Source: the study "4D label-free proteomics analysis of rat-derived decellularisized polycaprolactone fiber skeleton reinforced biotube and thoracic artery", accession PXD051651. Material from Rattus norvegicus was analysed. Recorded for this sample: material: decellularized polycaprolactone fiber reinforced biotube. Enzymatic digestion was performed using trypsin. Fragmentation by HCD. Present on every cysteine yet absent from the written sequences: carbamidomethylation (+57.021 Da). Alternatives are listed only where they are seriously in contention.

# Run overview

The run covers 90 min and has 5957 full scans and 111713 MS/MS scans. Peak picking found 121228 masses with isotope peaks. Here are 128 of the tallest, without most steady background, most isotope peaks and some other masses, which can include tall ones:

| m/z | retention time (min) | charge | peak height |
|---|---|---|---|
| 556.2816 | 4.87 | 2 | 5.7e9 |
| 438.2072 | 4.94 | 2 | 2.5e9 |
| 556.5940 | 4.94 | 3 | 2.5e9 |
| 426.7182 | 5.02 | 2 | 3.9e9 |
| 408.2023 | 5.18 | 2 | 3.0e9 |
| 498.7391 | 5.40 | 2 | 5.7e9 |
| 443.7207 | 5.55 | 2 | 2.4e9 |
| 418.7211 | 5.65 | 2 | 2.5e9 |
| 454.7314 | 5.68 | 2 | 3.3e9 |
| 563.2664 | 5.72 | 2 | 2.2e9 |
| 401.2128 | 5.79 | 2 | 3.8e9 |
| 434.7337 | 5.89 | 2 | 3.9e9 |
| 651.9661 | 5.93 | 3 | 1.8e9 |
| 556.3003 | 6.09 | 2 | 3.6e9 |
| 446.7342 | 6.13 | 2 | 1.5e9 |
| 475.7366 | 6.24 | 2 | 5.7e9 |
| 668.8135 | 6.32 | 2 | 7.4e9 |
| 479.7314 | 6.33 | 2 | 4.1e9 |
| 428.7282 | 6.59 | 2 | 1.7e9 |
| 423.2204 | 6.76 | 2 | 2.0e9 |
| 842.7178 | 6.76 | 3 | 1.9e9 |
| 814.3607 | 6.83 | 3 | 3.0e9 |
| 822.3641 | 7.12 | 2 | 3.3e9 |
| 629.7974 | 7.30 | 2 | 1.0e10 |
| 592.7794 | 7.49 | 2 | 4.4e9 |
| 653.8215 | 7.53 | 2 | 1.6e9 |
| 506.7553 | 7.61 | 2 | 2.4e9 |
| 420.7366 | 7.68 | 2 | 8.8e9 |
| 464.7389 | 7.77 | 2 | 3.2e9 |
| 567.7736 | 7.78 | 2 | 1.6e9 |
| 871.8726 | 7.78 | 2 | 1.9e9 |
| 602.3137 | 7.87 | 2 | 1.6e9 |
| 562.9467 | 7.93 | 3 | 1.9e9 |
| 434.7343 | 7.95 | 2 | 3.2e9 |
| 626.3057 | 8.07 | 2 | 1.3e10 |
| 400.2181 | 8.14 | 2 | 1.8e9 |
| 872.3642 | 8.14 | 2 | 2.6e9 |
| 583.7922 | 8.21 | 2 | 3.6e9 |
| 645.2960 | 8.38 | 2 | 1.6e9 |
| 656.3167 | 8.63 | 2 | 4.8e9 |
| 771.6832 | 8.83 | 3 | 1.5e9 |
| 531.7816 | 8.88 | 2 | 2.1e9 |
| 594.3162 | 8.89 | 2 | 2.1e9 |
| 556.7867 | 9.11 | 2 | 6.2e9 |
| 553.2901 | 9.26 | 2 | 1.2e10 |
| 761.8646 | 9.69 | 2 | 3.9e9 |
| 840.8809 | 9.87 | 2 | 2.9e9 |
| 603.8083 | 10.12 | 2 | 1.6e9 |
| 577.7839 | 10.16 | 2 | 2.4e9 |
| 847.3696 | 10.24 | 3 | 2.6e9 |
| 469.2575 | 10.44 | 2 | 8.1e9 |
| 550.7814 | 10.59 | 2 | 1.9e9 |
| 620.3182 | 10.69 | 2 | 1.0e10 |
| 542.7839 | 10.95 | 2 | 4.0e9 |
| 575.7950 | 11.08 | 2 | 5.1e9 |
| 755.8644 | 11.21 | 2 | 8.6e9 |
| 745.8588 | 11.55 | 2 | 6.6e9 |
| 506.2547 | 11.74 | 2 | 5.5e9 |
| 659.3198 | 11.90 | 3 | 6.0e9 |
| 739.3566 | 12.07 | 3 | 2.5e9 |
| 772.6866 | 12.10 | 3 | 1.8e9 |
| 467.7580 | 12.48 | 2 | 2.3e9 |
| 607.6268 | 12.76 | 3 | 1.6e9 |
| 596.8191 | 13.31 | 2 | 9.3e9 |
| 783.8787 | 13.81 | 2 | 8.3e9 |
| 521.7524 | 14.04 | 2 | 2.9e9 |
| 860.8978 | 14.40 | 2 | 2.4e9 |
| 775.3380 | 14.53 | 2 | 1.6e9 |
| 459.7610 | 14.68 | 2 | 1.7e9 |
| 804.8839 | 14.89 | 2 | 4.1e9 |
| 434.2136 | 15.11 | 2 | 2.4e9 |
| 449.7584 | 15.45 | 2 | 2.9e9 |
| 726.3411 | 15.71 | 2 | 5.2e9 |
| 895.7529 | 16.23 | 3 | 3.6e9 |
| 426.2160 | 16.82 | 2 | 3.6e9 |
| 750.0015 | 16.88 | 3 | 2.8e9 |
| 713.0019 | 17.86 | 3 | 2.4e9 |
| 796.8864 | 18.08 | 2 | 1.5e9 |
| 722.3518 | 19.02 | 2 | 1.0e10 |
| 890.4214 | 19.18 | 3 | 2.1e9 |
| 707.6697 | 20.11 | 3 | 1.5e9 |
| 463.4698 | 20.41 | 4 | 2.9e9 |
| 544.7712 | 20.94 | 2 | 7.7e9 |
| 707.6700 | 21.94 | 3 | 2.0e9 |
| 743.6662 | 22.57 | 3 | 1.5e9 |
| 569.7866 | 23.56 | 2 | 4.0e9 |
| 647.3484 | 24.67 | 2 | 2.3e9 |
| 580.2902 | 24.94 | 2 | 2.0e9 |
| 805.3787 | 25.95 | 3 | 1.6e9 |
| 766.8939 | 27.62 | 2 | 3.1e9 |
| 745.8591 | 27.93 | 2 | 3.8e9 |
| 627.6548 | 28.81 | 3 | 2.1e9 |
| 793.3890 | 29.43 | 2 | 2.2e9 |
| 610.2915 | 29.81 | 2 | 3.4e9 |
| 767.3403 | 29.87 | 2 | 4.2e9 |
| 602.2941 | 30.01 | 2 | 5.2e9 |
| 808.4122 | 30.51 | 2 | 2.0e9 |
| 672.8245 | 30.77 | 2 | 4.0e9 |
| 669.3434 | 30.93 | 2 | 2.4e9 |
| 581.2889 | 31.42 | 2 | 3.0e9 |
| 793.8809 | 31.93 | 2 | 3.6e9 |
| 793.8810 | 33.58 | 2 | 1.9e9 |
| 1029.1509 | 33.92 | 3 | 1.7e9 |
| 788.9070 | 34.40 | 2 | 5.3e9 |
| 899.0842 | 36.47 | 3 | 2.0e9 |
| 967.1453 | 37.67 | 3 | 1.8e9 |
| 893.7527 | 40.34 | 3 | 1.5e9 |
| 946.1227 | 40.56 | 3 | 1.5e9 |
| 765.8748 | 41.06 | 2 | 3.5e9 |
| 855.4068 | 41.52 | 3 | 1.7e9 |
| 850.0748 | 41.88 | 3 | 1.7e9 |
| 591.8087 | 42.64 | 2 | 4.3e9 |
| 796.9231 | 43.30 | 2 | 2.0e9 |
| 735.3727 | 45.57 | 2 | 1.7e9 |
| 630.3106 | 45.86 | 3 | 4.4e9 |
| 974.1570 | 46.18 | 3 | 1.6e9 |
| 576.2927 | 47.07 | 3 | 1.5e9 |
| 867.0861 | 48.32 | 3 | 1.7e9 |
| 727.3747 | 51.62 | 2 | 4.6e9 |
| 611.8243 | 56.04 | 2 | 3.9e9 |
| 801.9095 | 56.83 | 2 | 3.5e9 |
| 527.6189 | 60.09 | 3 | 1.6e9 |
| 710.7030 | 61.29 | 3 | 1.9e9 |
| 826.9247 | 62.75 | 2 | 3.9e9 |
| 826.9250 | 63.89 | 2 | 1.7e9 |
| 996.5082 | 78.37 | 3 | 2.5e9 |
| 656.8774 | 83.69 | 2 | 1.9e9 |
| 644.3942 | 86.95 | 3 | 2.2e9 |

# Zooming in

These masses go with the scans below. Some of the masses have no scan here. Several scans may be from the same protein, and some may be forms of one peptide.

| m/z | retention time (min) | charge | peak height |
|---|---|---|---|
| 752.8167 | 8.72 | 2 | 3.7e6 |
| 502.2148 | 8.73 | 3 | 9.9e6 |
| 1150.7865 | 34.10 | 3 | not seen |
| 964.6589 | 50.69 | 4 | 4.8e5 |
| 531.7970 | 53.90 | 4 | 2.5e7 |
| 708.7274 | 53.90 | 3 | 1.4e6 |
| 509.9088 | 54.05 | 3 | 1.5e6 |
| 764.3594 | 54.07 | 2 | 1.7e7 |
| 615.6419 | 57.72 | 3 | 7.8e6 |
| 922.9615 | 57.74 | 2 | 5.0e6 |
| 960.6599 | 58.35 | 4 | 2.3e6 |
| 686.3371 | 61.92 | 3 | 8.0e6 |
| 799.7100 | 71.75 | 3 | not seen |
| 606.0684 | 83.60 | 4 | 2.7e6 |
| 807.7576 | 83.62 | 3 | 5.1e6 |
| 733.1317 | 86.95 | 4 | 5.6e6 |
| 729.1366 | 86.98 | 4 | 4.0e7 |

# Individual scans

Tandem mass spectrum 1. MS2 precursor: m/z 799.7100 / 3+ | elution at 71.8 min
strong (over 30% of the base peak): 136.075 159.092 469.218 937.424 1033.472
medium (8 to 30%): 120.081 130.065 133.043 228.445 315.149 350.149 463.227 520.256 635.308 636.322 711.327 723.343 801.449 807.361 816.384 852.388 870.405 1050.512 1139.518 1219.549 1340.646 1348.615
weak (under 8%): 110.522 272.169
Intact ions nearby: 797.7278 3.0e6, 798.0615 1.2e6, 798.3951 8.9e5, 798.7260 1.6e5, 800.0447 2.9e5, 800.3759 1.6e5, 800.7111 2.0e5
Fragment ions:
- y6, 711.327
- y8, 937.424
- y8 2+, 469.218
- y9, 1050.512
- b6, 636.322
- b7, 723.343
- b8, 870.405
- b9, 1033.472
- b10, 1219.549
- b8-H2O, 852.388
- internal YW, 350.149
- Imm-F, 120.081
- Imm-Y, 136.075
- Imm-W, 159.092
Call: AHLGQESFYWQLPETYQGDK
Est. probability: 90%
Could also be: none found
Protein: Basement membrane-specific heparan sulfate proteoglycan core protein (Hspg2, A0A8I6ASH2)

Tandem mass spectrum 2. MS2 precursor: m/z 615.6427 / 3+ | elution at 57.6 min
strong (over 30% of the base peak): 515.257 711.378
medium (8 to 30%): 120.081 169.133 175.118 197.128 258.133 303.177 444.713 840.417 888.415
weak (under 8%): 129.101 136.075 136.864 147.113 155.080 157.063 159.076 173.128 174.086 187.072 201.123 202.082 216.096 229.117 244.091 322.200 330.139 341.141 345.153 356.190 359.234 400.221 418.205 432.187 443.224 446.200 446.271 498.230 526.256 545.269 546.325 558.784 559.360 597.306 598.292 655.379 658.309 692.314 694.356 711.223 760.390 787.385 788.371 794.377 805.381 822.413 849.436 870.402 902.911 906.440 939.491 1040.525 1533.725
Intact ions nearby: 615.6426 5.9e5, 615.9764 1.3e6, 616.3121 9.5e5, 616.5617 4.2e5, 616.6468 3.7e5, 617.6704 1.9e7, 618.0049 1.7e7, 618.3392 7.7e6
Fragment ions:
- y1, 175.118
- y3, 303.177
- y4, 418.205
- y5, 515.257
- y5 2+, 258.133
- y7, 711.378
- y7 2+, 356.190
- y8, 840.417
- y9, 939.491
- y10, 1040.525
- y16 2+, 822.413
- b2, 202.082
- b3, 330.139
- b4, 443.224
- b7, 658.309
- b8, 805.381
- b9, 906.440
- y5-NH3, 498.230
- y6-NH3, 597.306
- y7-NH3, 694.356
- b5-H2O, 526.256
- b9-H2O, 888.415
- a2, 174.086
- internal TG, 159.076
- internal PV-CO, 169.133
- internal TV-CO, 173.128
- internal PV, 197.128
- internal TV, 201.123
- internal SQ, 216.096
- internal VE, 229.117
- internal DGA, 244.091
- internal QLTG, 400.221
- Imm-F, 120.081
Call: NSQLTGGFTVEPVPDGAR
Est. probability: 99%
Could also be: none found
Protein: Basement membrane-specific heparan sulfate proteoglycan core protein (Hspg2, A0A8I6ASH2)

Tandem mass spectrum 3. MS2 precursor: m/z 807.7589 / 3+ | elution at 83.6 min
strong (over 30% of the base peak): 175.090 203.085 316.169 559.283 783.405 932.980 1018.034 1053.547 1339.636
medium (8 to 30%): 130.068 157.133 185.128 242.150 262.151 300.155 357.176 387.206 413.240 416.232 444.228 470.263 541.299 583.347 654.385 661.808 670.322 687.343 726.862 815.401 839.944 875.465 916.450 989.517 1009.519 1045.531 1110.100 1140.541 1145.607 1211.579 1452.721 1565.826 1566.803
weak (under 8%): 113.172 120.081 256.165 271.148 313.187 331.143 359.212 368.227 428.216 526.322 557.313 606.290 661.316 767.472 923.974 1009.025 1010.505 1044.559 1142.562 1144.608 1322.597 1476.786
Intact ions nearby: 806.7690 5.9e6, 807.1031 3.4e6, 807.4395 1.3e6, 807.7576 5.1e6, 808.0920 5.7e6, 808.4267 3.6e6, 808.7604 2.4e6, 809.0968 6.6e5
Fragment ions:
- y2, 262.151
- y5, 559.283
- y6, 687.343
- y7, 815.401
- y8, 916.450
- y10, 1140.541
- y11, 1211.579
- y11 2+, 606.290
- y12, 1339.636
- y12 2+, 670.322
- y13, 1452.721
- y13 2+, 726.862
- y14 2+, 783.405
- y15 2+, 839.944
- y16 2+, 875.465
- y17 2+, 932.980
- y18 2+, 989.517
- y19 2+, 1018.034
- y20 2+, 1053.547
- y21 2+, 1110.100
- y22 2+, 1145.607
- b2, 203.085
- b3, 316.169
- b4, 387.206
- b5, 444.228
- b6, 557.313
- y12-NH3, 1322.597
- y12-H2O 2+, 661.316
- y12-NH3 2+, 661.808
- y17-H2O 2+, 923.974
- y19-H2O 2+, 1009.025
- y19-NH3 2+, 1009.519
- a2, 175.090
- a4, 359.212
- a5, 416.232
- internal AL-CO, 157.133
- internal AL, 185.128
- internal IQ, 242.150
- internal ALA, 256.165
- internal IDA, 300.155
- internal IQA, 313.187
- internal AGID, 357.176
- internal IDAL, 413.240
Call: MALAGIDALLIQASHTQQPAESR
Est. probability: 99%
Could also be: none found
Protein: Basement membrane-specific heparan sulfate proteoglycan core protein (Hspg2, A0A8I6ASH2)

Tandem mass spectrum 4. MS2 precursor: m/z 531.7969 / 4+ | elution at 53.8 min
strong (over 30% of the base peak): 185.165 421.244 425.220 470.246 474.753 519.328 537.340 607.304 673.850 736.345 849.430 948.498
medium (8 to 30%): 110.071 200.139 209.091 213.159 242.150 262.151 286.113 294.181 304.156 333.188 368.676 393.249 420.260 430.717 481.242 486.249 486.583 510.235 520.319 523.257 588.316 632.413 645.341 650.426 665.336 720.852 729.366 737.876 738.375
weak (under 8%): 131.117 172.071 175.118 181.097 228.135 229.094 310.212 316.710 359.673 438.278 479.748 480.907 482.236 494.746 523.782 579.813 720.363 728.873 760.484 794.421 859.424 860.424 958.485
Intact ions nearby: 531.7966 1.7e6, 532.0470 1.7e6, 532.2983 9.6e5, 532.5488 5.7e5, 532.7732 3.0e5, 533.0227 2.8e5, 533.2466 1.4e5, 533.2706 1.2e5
Fragment ions:
- y1, 175.118
- y2, 262.151
- y3, 333.188
- y4, 470.246
- y5, 607.304
- y5 2+, 304.156
- y6, 736.345
- y6 2+, 368.676
- y7, 849.430
- y7 2+, 425.220
- y8, 948.498
- y8 2+, 474.753
- y10 2+, 588.316
- y11 2+, 645.341
- y12 2+, 673.850
- y13 2+, 737.876
- y14 2+, 794.421
- b5, 537.340
- b6, 650.426
- y6-H2O 2+, 359.673
- y12-NH3 2+, 665.336
- y13-H2O 2+, 728.873
- y13-NH3 2+, 729.366
- b2-NH3, 209.091
- b4-H2O, 420.260
- b4-NH3, 421.244
- b5-H2O, 519.328
- b6-H2O, 632.413
- internal GN, 172.071
- internal LV-CO, 185.165
- internal NI-CO, 200.139
- internal LV, 213.159
- internal NI, 228.135
- internal NN, 229.094
- internal LQ, 242.150
- internal GNN, 286.113
- internal PLV, 310.212
- Imm-H, 110.071
- y13 2+ M+1, 738.375
Call: QPLVVLQGNNIVLEHHASR
Est. probability: 99%
Could also be: none found
Protein: Basement membrane-specific heparan sulfate proteoglycan core protein (Hspg2, A0A8I6ASH2)

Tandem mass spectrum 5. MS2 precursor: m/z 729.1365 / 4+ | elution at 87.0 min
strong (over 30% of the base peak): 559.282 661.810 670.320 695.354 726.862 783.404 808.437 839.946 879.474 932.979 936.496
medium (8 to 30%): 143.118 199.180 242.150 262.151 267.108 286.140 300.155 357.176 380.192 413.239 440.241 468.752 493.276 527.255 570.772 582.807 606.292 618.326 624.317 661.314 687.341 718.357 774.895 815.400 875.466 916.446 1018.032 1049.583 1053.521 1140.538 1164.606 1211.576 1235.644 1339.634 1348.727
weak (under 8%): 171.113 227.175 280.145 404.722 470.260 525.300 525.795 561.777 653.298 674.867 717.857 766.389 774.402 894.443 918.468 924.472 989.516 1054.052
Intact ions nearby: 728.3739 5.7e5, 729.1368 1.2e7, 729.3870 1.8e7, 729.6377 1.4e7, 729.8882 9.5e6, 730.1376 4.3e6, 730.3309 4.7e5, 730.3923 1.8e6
Relative to scan 3, the neutral mass is about 492.26 Da heavier. Recurring here: scan 3's y12 2+, y13 2+, y14 2+, y15 2+, y16 2+, y17 2+, y18 2+ and y19 2+. Moved by the same mass: scan 3's b2 to 695.354 (b6 here), b3 to 808.437 (b7 here), b4 to 879.474 (b8 here), b5 to 936.496 (b9 here), b6 to 1049.583 (b10 here).
Fragment ions:
- y2, 262.151
- y5, 559.282
- y5 2+, 280.145
- y6, 687.341
- y7, 815.400
- y8, 916.446
- y9 2+, 527.255
- y10, 1140.538
- y10 2+, 570.772
- y11, 1211.576
- y11 2+, 606.292
- y12, 1339.634
- y12 2+, 670.320
- y13 2+, 726.862
- y14 2+, 783.404
- y15 2+, 839.946
- y16 2+, 875.466
- y17 2+, 932.979
- y18 2+, 989.516
- y19 2+, 1018.032
- b2, 267.108
- b3, 380.192
- b4, 493.276
- b5, 624.317
- b6, 695.354
- b7, 808.437
- b7 2+, 404.722
- b8, 879.474
- b8 2+, 440.241
- b9, 936.496
- b9 2+, 468.752
- b10, 1049.583
- b11, 1164.606
- b11 2+, 582.807
- b12, 1235.644
- b12 2+, 618.326
- b13, 1348.727
- b13 2+, 674.867
- y12-H2O 2+, 661.314
- y12-NH3 2+, 661.810
- y13-H2O 2+, 717.857
- y14-H2O 2+, 774.402
- y14-NH3 2+, 774.895
- y17-NH3 2+, 924.472
- internal GI-CO, 143.118
- internal GI, 171.113
- internal LL-CO, 199.180
- internal LL, 227.175
- internal IQ, 242.150
- internal GID, 286.140
- internal IDA, 300.155
- internal AGID, 357.176
- internal IDAL, 413.239
- y13-H2O 2+ M+1, 718.357
Call: EHLLMALAGIDALLIQASHTQQPAESR
Est. probability: 70%
Could also be: HELLMALAGIDALLIQASHTQQPAESR (prob. 30%)
Protein: Basement membrane-specific heparan sulfate proteoglycan core protein (Hspg2, A0A8I6ASH2), if the peptide is right

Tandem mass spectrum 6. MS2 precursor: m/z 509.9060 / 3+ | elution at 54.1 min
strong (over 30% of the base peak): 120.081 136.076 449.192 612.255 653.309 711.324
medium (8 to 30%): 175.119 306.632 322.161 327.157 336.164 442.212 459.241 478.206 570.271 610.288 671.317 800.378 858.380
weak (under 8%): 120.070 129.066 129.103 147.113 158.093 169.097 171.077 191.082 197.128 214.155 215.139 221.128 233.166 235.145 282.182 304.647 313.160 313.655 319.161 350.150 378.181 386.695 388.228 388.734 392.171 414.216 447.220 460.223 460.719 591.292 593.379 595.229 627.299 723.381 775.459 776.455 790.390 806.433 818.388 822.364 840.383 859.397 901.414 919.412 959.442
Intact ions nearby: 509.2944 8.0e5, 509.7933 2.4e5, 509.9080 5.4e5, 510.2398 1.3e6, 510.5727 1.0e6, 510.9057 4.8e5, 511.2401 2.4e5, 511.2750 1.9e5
Fragment ions:
- y1, 147.113
- y3, 319.161
- y4, 447.220
- y5, 610.288
- y6, 711.324
- b2, 350.150
- b3, 478.206
- b4, 591.292
- y1-H2O, 129.103
- y7-H2O, 822.364
- y8-H2O, 919.412
- b5-NH3, 671.317
- b7-NH3, 901.414
- Imm-Y, 136.076
Call: YWQLPETYQGDK
Est. probability: 99%
Could also be: none found
Protein: Basement membrane-specific heparan sulfate proteoglycan core protein (Hspg2, A0A8I6ASH2)

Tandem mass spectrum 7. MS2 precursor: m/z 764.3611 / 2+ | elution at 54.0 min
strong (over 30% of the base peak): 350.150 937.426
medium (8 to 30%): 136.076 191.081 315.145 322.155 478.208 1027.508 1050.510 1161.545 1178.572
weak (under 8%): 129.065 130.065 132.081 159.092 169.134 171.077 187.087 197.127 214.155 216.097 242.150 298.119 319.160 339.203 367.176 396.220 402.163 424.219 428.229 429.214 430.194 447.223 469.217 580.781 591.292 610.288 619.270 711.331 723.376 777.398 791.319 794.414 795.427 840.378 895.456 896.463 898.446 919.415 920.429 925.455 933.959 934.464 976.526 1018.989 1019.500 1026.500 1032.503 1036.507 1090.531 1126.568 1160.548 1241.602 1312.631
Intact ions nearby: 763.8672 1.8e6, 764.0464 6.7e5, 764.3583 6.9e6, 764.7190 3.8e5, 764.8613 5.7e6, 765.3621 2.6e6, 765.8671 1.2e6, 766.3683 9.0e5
The same neutral mass as scan 6, at another charge and at about the same time. Shared peaks include that scan's b2, b3, b4, y3, y4, y5 and y6.
Fragment ions:
- y3, 319.160
- y4, 447.223
- y5, 610.288
- y6, 711.331
- y7, 840.378
- y8, 937.426
- y8 2+, 469.217
- y9, 1050.510
- y10, 1178.572
- b2, 350.150
- b3, 478.208
- b4, 591.292
- y4-H2O, 429.214
- y4-NH3, 430.194
- y8-H2O, 919.415
- y9-H2O, 1032.503
- y10-H2O, 1160.548
- y10-NH3, 1161.545
- y10-H2O 2+, 580.781
- a2, 322.155
- internal QL-CO, 214.155
- internal QL, 242.150
- internal WQ, 315.145
- internal QLP, 339.203
- internal WQL, 428.229
- internal PETYQ, 619.270
- Imm-Y, 136.076
- Imm-W, 159.092
Call: YWQLPETYQGDK
Est. probability: 99%
Could also be: none found
Protein: Basement membrane-specific heparan sulfate proteoglycan core protein (Hspg2, A0A8I6ASH2)

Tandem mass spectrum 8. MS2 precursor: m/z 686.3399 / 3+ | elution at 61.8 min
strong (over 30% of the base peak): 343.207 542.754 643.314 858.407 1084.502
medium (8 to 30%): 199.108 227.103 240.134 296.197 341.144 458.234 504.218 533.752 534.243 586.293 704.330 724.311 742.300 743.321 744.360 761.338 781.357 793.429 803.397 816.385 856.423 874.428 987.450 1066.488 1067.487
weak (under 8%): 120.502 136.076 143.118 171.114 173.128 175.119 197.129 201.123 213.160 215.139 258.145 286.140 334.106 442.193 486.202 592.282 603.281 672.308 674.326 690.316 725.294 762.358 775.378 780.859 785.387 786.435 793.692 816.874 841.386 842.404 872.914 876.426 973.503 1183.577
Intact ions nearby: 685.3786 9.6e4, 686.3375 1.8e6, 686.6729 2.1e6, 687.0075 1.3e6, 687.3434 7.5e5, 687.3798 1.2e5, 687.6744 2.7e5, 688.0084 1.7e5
Fragment ions:
- y1, 175.119
- y3, 343.207
- y4, 458.234
- y5, 586.293
- y6, 643.314
- y7, 744.360
- y8, 858.407
- y9, 987.450
- y10, 1084.502
- y10 2+, 542.754
- y11, 1183.577
- y11 2+, 592.282
- b2, 201.123
- b3, 258.145
- b7, 704.330
- b8, 803.397
- b9, 874.428
- b10, 973.503
- y8-NH3, 841.386
- y10-H2O, 1066.488
- y10-NH3, 1067.487
- y10-H2O 2+, 533.752
- y10-NH3 2+, 534.243
- b3-H2O, 240.134
- b8-H2O, 785.387
- b9-H2O, 856.423
- a2, 173.128
- internal GI-CO, 143.118
- internal GI, 171.114
- internal VP, 197.129
- internal PE-CO, 199.108
- internal PE, 227.103
- internal DVA, 286.140
- internal SMD, 334.106
- internal PEN, 341.144
- internal PENT, 442.193
Call: LSGISMDVAVPENTGQDPAR
Est. probability: 99%
Could also be: none found
Protein: Basement membrane-specific heparan sulfate proteoglycan core protein (Hspg2, A0A8I6ASH2)

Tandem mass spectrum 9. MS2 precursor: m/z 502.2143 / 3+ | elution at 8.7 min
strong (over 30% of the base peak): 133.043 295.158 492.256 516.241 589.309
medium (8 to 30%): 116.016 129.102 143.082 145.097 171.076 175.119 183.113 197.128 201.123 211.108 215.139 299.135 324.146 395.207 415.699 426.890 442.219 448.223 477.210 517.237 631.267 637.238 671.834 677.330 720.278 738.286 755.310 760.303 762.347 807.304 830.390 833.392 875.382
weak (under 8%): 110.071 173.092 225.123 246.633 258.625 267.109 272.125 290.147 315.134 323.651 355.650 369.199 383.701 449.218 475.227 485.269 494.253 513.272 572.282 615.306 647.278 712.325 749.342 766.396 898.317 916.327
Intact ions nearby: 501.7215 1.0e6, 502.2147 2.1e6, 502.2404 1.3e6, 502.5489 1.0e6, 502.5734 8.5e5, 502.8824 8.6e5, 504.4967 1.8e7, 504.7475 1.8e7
Fragment ions:
- y1, 175.119
- y3, 395.207
- y4, 492.256
- y4 2+, 246.633
- y5, 589.309
- y5 2+, 295.158
- y6, 749.342
- b7, 916.327
- y4-NH3, 475.227
- y5-NH3, 572.282
- b2-H2O, 211.108
- b4-H2O, 477.210
- b5-H2O, 637.238
- b6-H2O, 738.286
- b7-H2O, 898.317
- a2, 201.123
- internal EH, 267.109
- Imm-H, 110.071
- Imm-C(cam), 133.043
Call: EVEHCTCPPGYR
Est. probability: 90%
Could also be: none found
Protein: Basement membrane-specific heparan sulfate proteoglycan core protein (Hspg2, A0A8I6ASH2)

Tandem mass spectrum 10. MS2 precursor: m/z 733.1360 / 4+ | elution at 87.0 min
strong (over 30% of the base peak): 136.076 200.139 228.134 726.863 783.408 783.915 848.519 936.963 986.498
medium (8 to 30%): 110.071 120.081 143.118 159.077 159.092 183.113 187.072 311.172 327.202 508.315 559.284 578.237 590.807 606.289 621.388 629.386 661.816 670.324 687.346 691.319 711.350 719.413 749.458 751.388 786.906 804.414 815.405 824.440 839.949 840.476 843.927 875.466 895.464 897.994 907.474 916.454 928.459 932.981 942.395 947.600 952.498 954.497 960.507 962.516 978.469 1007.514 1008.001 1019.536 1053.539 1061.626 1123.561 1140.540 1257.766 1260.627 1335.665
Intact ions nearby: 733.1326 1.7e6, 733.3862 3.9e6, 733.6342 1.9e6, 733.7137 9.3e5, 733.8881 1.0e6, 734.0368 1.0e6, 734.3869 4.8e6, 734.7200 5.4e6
Against scan 3, this peptide measures about 508.26 Da heavier. The peaks in common include that scan's y10, y11 2+, y12 2+, y13 2+, y14 2+, y15 2+, y16 2+ and y17 2+. Shifted by that mass: that scan's b2 to 711.350 (b6 here), b3 to 824.440 (b7 here), b4 to 895.464 (b8 here), b5 to 952.498 (b9 here).
Fragment ions:
- y5, 559.284
- y6, 687.346
- y7, 815.405
- y8, 916.454
- y10, 1140.540
- y11 2+, 606.289
- y12 2+, 670.324
- y13 2+, 726.863
- y14 2+, 783.408
- y15 2+, 839.949
- y16 2+, 875.466
- y17 2+, 932.981
- b6, 711.350
- b7, 824.440
- b8, 895.464
- b9, 952.498
- b11 2+, 590.807
- y12-NH3 2+, 661.816
- Imm-H, 110.071
- y14 2+ M+1, 783.915
Call: EHLLM(ox)ALAGIDALLIQASHTQQPAESR
Est. probability: 99%
Could also be: none found
Protein: Basement membrane-specific heparan sulfate proteoglycan core protein (Hspg2, A0A8I6ASH2)
Further peaks fit a co-eluting peptide: NLVWNAGALHYSDEVEIIR/3 at m/z 733.71, with b2 228.134, b3 327.202, y8 960.507, y9 1123.561, y10 1260.627

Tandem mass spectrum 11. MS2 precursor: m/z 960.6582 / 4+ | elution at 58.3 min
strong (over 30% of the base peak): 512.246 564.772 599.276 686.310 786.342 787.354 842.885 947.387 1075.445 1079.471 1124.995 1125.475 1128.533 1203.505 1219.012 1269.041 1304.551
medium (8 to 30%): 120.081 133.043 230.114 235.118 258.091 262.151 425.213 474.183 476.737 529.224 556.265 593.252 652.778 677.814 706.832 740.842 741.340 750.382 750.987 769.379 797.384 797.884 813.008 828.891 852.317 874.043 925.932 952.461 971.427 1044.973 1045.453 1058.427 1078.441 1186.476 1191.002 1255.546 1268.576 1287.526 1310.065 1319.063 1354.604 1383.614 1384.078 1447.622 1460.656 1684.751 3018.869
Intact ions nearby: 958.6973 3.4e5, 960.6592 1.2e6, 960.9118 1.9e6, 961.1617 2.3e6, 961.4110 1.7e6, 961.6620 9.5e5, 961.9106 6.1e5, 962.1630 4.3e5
Fragment ions:
- y2, 262.151
- y3, 425.213
- y4, 512.246
- y5, 599.276
- y6, 686.310
- y7, 787.354
- y8, 947.387
- y9, 1075.445
- y10, 1203.505
- y11, 1304.551
- y11 2+, 652.778
- y13, 1460.656
- y18 2+, 1078.441
- b2, 235.118
- b6, 769.379
- b10, 1128.533
- b10 2+, 564.772
- b12 2+, 677.814
- b14 2+, 786.342
- b15, 1684.751
- b15 2+, 842.885
- b17 2+, 971.427
- b18 2+, 1044.973
- b21 2+, 1219.012
- b21 3+, 813.008
- b23 2+, 1319.063
- y9-NH3, 1058.427
- y9-H2O 2+, 529.224
- y10-NH3, 1186.476
- y10-H2O 2+, 593.252
- y11-NH3, 1287.526
- b23-H2O 2+, 1310.065
- internal TQ, 230.114
- internal PC, 258.091
- Imm-F, 120.081
- Imm-C(cam), 133.043
Call: PHHFHLSASNPEGCLPCFCMGVTQQCTSSSYSR
Est. probability: 99%
Could also be: none found
Protein: Basement membrane-specific heparan sulfate proteoglycan core protein (Hspg2, A0A8I6ASH2)

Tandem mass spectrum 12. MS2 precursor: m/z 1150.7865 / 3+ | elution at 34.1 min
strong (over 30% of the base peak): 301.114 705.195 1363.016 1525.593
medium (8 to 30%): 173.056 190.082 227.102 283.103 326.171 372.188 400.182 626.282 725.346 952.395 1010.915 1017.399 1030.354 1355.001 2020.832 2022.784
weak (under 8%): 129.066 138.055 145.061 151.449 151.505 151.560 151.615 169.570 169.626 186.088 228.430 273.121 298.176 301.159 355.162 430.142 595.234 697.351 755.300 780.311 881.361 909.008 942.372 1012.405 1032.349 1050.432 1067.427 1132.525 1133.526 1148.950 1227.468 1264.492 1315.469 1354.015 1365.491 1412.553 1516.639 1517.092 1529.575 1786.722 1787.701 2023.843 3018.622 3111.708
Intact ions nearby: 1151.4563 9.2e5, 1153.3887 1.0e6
Fragment ions:
- y4, 595.234
- y6, 780.311
- y7, 881.361
- y8, 952.395
- y9, 1067.427
- y10, 1227.468
- y13, 1529.575
- y16, 1786.722
- y18, 2020.832
- y18 2+, 1010.915
- y24 2+, 1363.016
- y25 2+, 1412.553
- y27 2+, 1525.593
- b2, 173.056
- b3, 301.114
- b4, 400.182
- b6, 626.282
- b7, 725.346
- y24-H2O 2+, 1354.015
- y27-NH3 2+, 1517.092
- b3-H2O, 283.103
- a2, 145.061
- a3, 273.121
- a4, 372.188
- a7, 697.351
- internal GQ, 186.088
- internal PE, 227.102
- internal VPE, 326.171
- internal PGCD, 430.142
- internal PGCDCD, 705.195
Call: DGQVPEVPGCDCDPHGSISSQCDATGQCQCK as its M+1 isotope
Est. probability: 90%
Could also be: none found
Protein: Basement membrane-specific heparan sulfate proteoglycan core protein (Hspg2, A0A8I6ASH2)

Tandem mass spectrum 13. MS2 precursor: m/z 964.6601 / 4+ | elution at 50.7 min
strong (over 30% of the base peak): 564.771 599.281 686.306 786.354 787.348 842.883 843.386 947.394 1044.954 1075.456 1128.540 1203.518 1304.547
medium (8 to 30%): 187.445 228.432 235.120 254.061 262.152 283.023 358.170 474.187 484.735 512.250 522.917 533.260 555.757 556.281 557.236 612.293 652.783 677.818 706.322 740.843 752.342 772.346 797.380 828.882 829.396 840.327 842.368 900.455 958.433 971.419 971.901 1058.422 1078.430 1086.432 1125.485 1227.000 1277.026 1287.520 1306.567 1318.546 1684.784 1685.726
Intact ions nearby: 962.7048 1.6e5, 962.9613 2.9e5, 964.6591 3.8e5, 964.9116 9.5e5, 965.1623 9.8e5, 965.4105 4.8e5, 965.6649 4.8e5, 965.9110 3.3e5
Against scan 11, the neutral mass is about 16.01 Da heavier. Recurring here: that scan's y5, y6, y7, y8, y9, y10, y11 and y11 2+. Moved by the same mass, divided by the ion's charge: scan 11's b21 2+ to 1227.000, y18 2+ to 1086.432.
Fragment ions:
- y2, 262.152
- y4, 512.250
- y5, 599.281
- y6, 686.306
- y7, 787.348
- y8, 947.394
- y9, 1075.456
- y10, 1203.518
- y11, 1304.547
- y11 2+, 652.783
- y18 2+, 1086.432
- b2, 235.120
- b10, 1128.540
- b10 2+, 564.771
- b12 2+, 677.818
- b13 2+, 706.322
- b14 2+, 786.354
- b15, 1684.784
- b15 2+, 842.883
- b17 2+, 971.419
- b18 2+, 1044.954
- b21 2+, 1227.000
- y9-NH3, 1058.422
- y11-NH3, 1287.520
- b10-H2O 2+, 555.757
- b23-NH3 2+, 1318.546
- internal TQQ, 358.170
- internal PEGCL, 557.236
- b15 2+ M+1, 843.386
Call: PHHFHLSASNPEGCLPCFCM(ox)GVTQQCTSSSYSR
Est. probability: 85%
Could also be: PHHFHLSASNPEGCLP(ox)CFCMGVTQQCTSSSYSR (prob. 10%)
Protein: Basement membrane-specific heparan sulfate proteoglycan core protein (Hspg2, A0A8I6ASH2)

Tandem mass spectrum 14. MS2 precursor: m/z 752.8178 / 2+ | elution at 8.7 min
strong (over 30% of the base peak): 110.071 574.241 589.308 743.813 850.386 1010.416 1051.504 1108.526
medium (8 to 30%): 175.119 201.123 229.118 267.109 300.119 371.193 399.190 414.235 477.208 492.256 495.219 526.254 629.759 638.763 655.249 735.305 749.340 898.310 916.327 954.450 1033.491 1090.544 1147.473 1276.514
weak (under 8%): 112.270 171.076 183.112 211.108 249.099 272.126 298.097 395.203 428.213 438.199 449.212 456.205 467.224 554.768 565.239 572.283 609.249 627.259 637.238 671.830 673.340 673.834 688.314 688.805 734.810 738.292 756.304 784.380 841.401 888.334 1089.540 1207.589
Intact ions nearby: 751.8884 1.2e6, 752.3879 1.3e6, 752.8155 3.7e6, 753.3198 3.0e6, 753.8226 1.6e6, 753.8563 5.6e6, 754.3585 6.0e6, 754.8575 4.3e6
Same neutral mass as scan 9, in a different charge state and at about the same time. Recurring here: scan 9's b7, y1, y3, y4, y5 and y6.
Fragment ions:
- y1, 175.119
- y3, 395.203
- y4, 492.256
- y5, 589.308
- y6, 749.340
- y7, 850.386
- y8, 1010.416
- y9, 1147.473
- y9 2+, 574.241
- y10, 1276.514
- y10 2+, 638.763
- b2, 229.118
- b4, 495.219
- b5, 655.249
- b6, 756.304
- b7, 916.327
- y5-NH3, 572.283
- y9-H2O 2+, 565.239
- y10-H2O 2+, 629.759
- b2-H2O, 211.108
- b4-H2O, 477.208
- b5-H2O, 637.238
- b6-H2O, 738.292
- b7-H2O, 898.310
- a2, 201.123
- a4, 467.224
- a7, 888.334
- precursor-H2O 2+, 743.813
- internal EH-H2O, 249.099
- internal EH, 267.109
- internal HC, 298.097
- Imm-H, 110.071
Call: EVEHCTCPPGYR
Est. probability: 99%
Could also be: none found
Protein: Basement membrane-specific heparan sulfate proteoglycan core protein (Hspg2, A0A8I6ASH2)

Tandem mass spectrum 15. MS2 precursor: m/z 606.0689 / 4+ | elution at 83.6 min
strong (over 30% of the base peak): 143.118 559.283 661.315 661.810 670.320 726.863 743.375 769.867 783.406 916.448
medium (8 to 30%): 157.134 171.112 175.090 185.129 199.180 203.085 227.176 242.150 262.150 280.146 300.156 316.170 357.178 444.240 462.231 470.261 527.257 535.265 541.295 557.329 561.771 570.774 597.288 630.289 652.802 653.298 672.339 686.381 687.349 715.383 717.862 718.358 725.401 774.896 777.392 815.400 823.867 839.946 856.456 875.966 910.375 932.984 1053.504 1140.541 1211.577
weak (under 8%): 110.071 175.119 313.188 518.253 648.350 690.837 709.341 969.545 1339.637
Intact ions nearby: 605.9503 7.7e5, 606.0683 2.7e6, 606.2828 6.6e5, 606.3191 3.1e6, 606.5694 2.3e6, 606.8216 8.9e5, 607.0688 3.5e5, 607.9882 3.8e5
Same neutral mass as scan 3, at another charge and at about the same time. The peaks in common include that scan's y10, y11, y12, y12 2+, y13 2+, y14 2+, y15 2+ and y17 2+.
Fragment ions:
- y1, 175.119
- y2, 262.150
- y4, 462.231
- y5, 559.283
- y5 2+, 280.146
- y6, 687.349
- y7, 815.400
- y8, 916.448
- y9, 1053.504
- y9 2+, 527.257
- y10, 1140.541
- y10 2+, 570.774
- y11, 1211.577
- y12, 1339.637
- y12 2+, 670.320
- y13 2+, 726.863
- y14 2+, 783.406
- y15 2+, 839.946
- y17 2+, 932.984
- b2, 203.085
- b3, 316.170
- b7, 672.339
- b8, 743.375
- b9, 856.456
- b10, 969.545
- y9-H2O 2+, 518.253
- y10-H2O 2+, 561.771
- y11-H2O 2+, 597.288
- y12-H2O 2+, 661.315
- y12-NH3 2+, 661.810
- y13-H2O 2+, 717.862
- y14-NH3 2+, 774.896
- a2, 175.090
- a8, 715.383
- internal GI-CO, 143.118
- internal AL-CO, 157.134
- internal GI, 171.112
- internal AL, 185.129
- internal LL-CO, 199.180
- internal LL, 227.176
- internal IQ, 242.150
- internal IDA, 300.156
- internal IQA, 313.188
- internal AGID, 357.178
- Imm-H, 110.071
- y13-H2O 2+ M+1, 718.358
Call: MALAGIDALLIQASHTQQPAESR
Est. probability: 99%
Could also be: none found
Protein: Basement membrane-specific heparan sulfate proteoglycan core protein (Hspg2, A0A8I6ASH2)

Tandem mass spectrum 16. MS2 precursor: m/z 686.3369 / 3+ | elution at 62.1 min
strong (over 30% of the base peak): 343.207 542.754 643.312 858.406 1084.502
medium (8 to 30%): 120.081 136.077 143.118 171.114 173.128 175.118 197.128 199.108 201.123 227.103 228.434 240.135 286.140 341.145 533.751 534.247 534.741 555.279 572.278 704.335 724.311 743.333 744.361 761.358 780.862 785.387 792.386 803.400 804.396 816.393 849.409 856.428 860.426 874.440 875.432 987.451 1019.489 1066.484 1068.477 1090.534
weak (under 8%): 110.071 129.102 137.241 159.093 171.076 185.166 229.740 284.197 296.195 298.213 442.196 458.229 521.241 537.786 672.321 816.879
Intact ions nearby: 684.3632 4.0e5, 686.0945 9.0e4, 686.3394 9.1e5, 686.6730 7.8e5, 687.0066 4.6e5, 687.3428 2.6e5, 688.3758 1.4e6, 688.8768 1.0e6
Same precursor as scan 8 and at about the same time. The peaks in common include scan 8's y3, y4, y6, y7, y8, y9, y10 and y10 2+.
Fragment ions:
- y1, 175.118
- y3, 343.207
- y4, 458.229
- y6, 643.312
- y7, 744.361
- y8, 858.406
- y9, 987.451
- y10, 1084.502
- y10 2+, 542.754
- b2, 201.123
- b7, 704.335
- b8, 803.400
- b9, 874.440
- y10-H2O, 1066.484
- y10-H2O 2+, 533.751
- y10-NH3 2+, 534.247
- b3-H2O, 240.135
- b8-H2O, 785.387
- b9-H2O, 856.428
- a2, 173.128
- internal GI-CO, 143.118
- internal GI, 171.114
- internal VP, 197.128
- internal PE-CO, 199.108
- internal PE, 227.103
- internal DVA, 286.140
- internal PEN, 341.145
- internal PENT, 442.196
Call: LSGISMDVAVPENTGQDPAR
Est. probability: 99%
Could also be: none found
Protein: Basement membrane-specific heparan sulfate proteoglycan core protein (Hspg2, A0A8I6ASH2)

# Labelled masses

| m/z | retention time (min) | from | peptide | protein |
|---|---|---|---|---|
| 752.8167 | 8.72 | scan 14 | EVEHCTCPPGYR | Hspg2 |
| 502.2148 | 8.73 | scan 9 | EVEHCTCPPGYR | Hspg2 |
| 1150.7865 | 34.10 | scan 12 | DGQVPEVPGCDCDPHGSISSQCDATGQCQCK as its M+1 isotope | Hspg2 |
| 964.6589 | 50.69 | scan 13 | PHHFHLSASNPEGCLPCFCM(ox)GVTQQCTSSSYSR (site uncertain) | Hspg2 |
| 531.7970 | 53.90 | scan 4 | QPLVVLQGNNIVLEHHASR | Hspg2 |
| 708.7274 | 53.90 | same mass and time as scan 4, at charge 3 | QPLVVLQGNNIVLEHHASR | Hspg2 |
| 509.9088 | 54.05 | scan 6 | YWQLPETYQGDK | Hspg2 |
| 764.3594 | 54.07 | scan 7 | YWQLPETYQGDK | Hspg2 |
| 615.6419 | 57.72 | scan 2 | NSQLTGGFTVEPVPDGAR | Hspg2 |
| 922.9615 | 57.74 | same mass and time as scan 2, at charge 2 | NSQLTGGFTVEPVPDGAR | Hspg2 |
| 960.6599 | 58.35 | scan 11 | PHHFHLSASNPEGCLPCFCMGVTQQCTSSSYSR | Hspg2 |
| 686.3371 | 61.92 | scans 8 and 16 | LSGISMDVAVPENTGQDPAR | Hspg2 |
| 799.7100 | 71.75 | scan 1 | AHLGQESFYWQLPETYQGDK | Hspg2 |
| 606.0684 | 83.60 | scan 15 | MALAGIDALLIQASHTQQPAESR | Hspg2 |
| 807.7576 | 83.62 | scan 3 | MALAGIDALLIQASHTQQPAESR | Hspg2 |
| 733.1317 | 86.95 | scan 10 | EHLLM(ox)ALAGIDALLIQASHTQQPAESR | Hspg2 |
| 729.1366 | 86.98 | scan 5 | EHLLMALAGIDALLIQASHTQQPAESR (uncertain) | Hspg2, if the peptide is right |

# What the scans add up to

- Scans 1, 2, 3, 4, 6, 7, 8, 9, 10, 11, 12, 13, 14, 15 and 16: 10 peptides of Basement membrane-specific heparan sulfate proteoglycan core protein (Hspg2, A0A8I6ASH2). These scans cover residues 1026-1044, 1074-1132, 1265-1295, 1308-1340, 1363-1380 and 1387-1406 of its 4387 residues. Scan 5 may belong here too.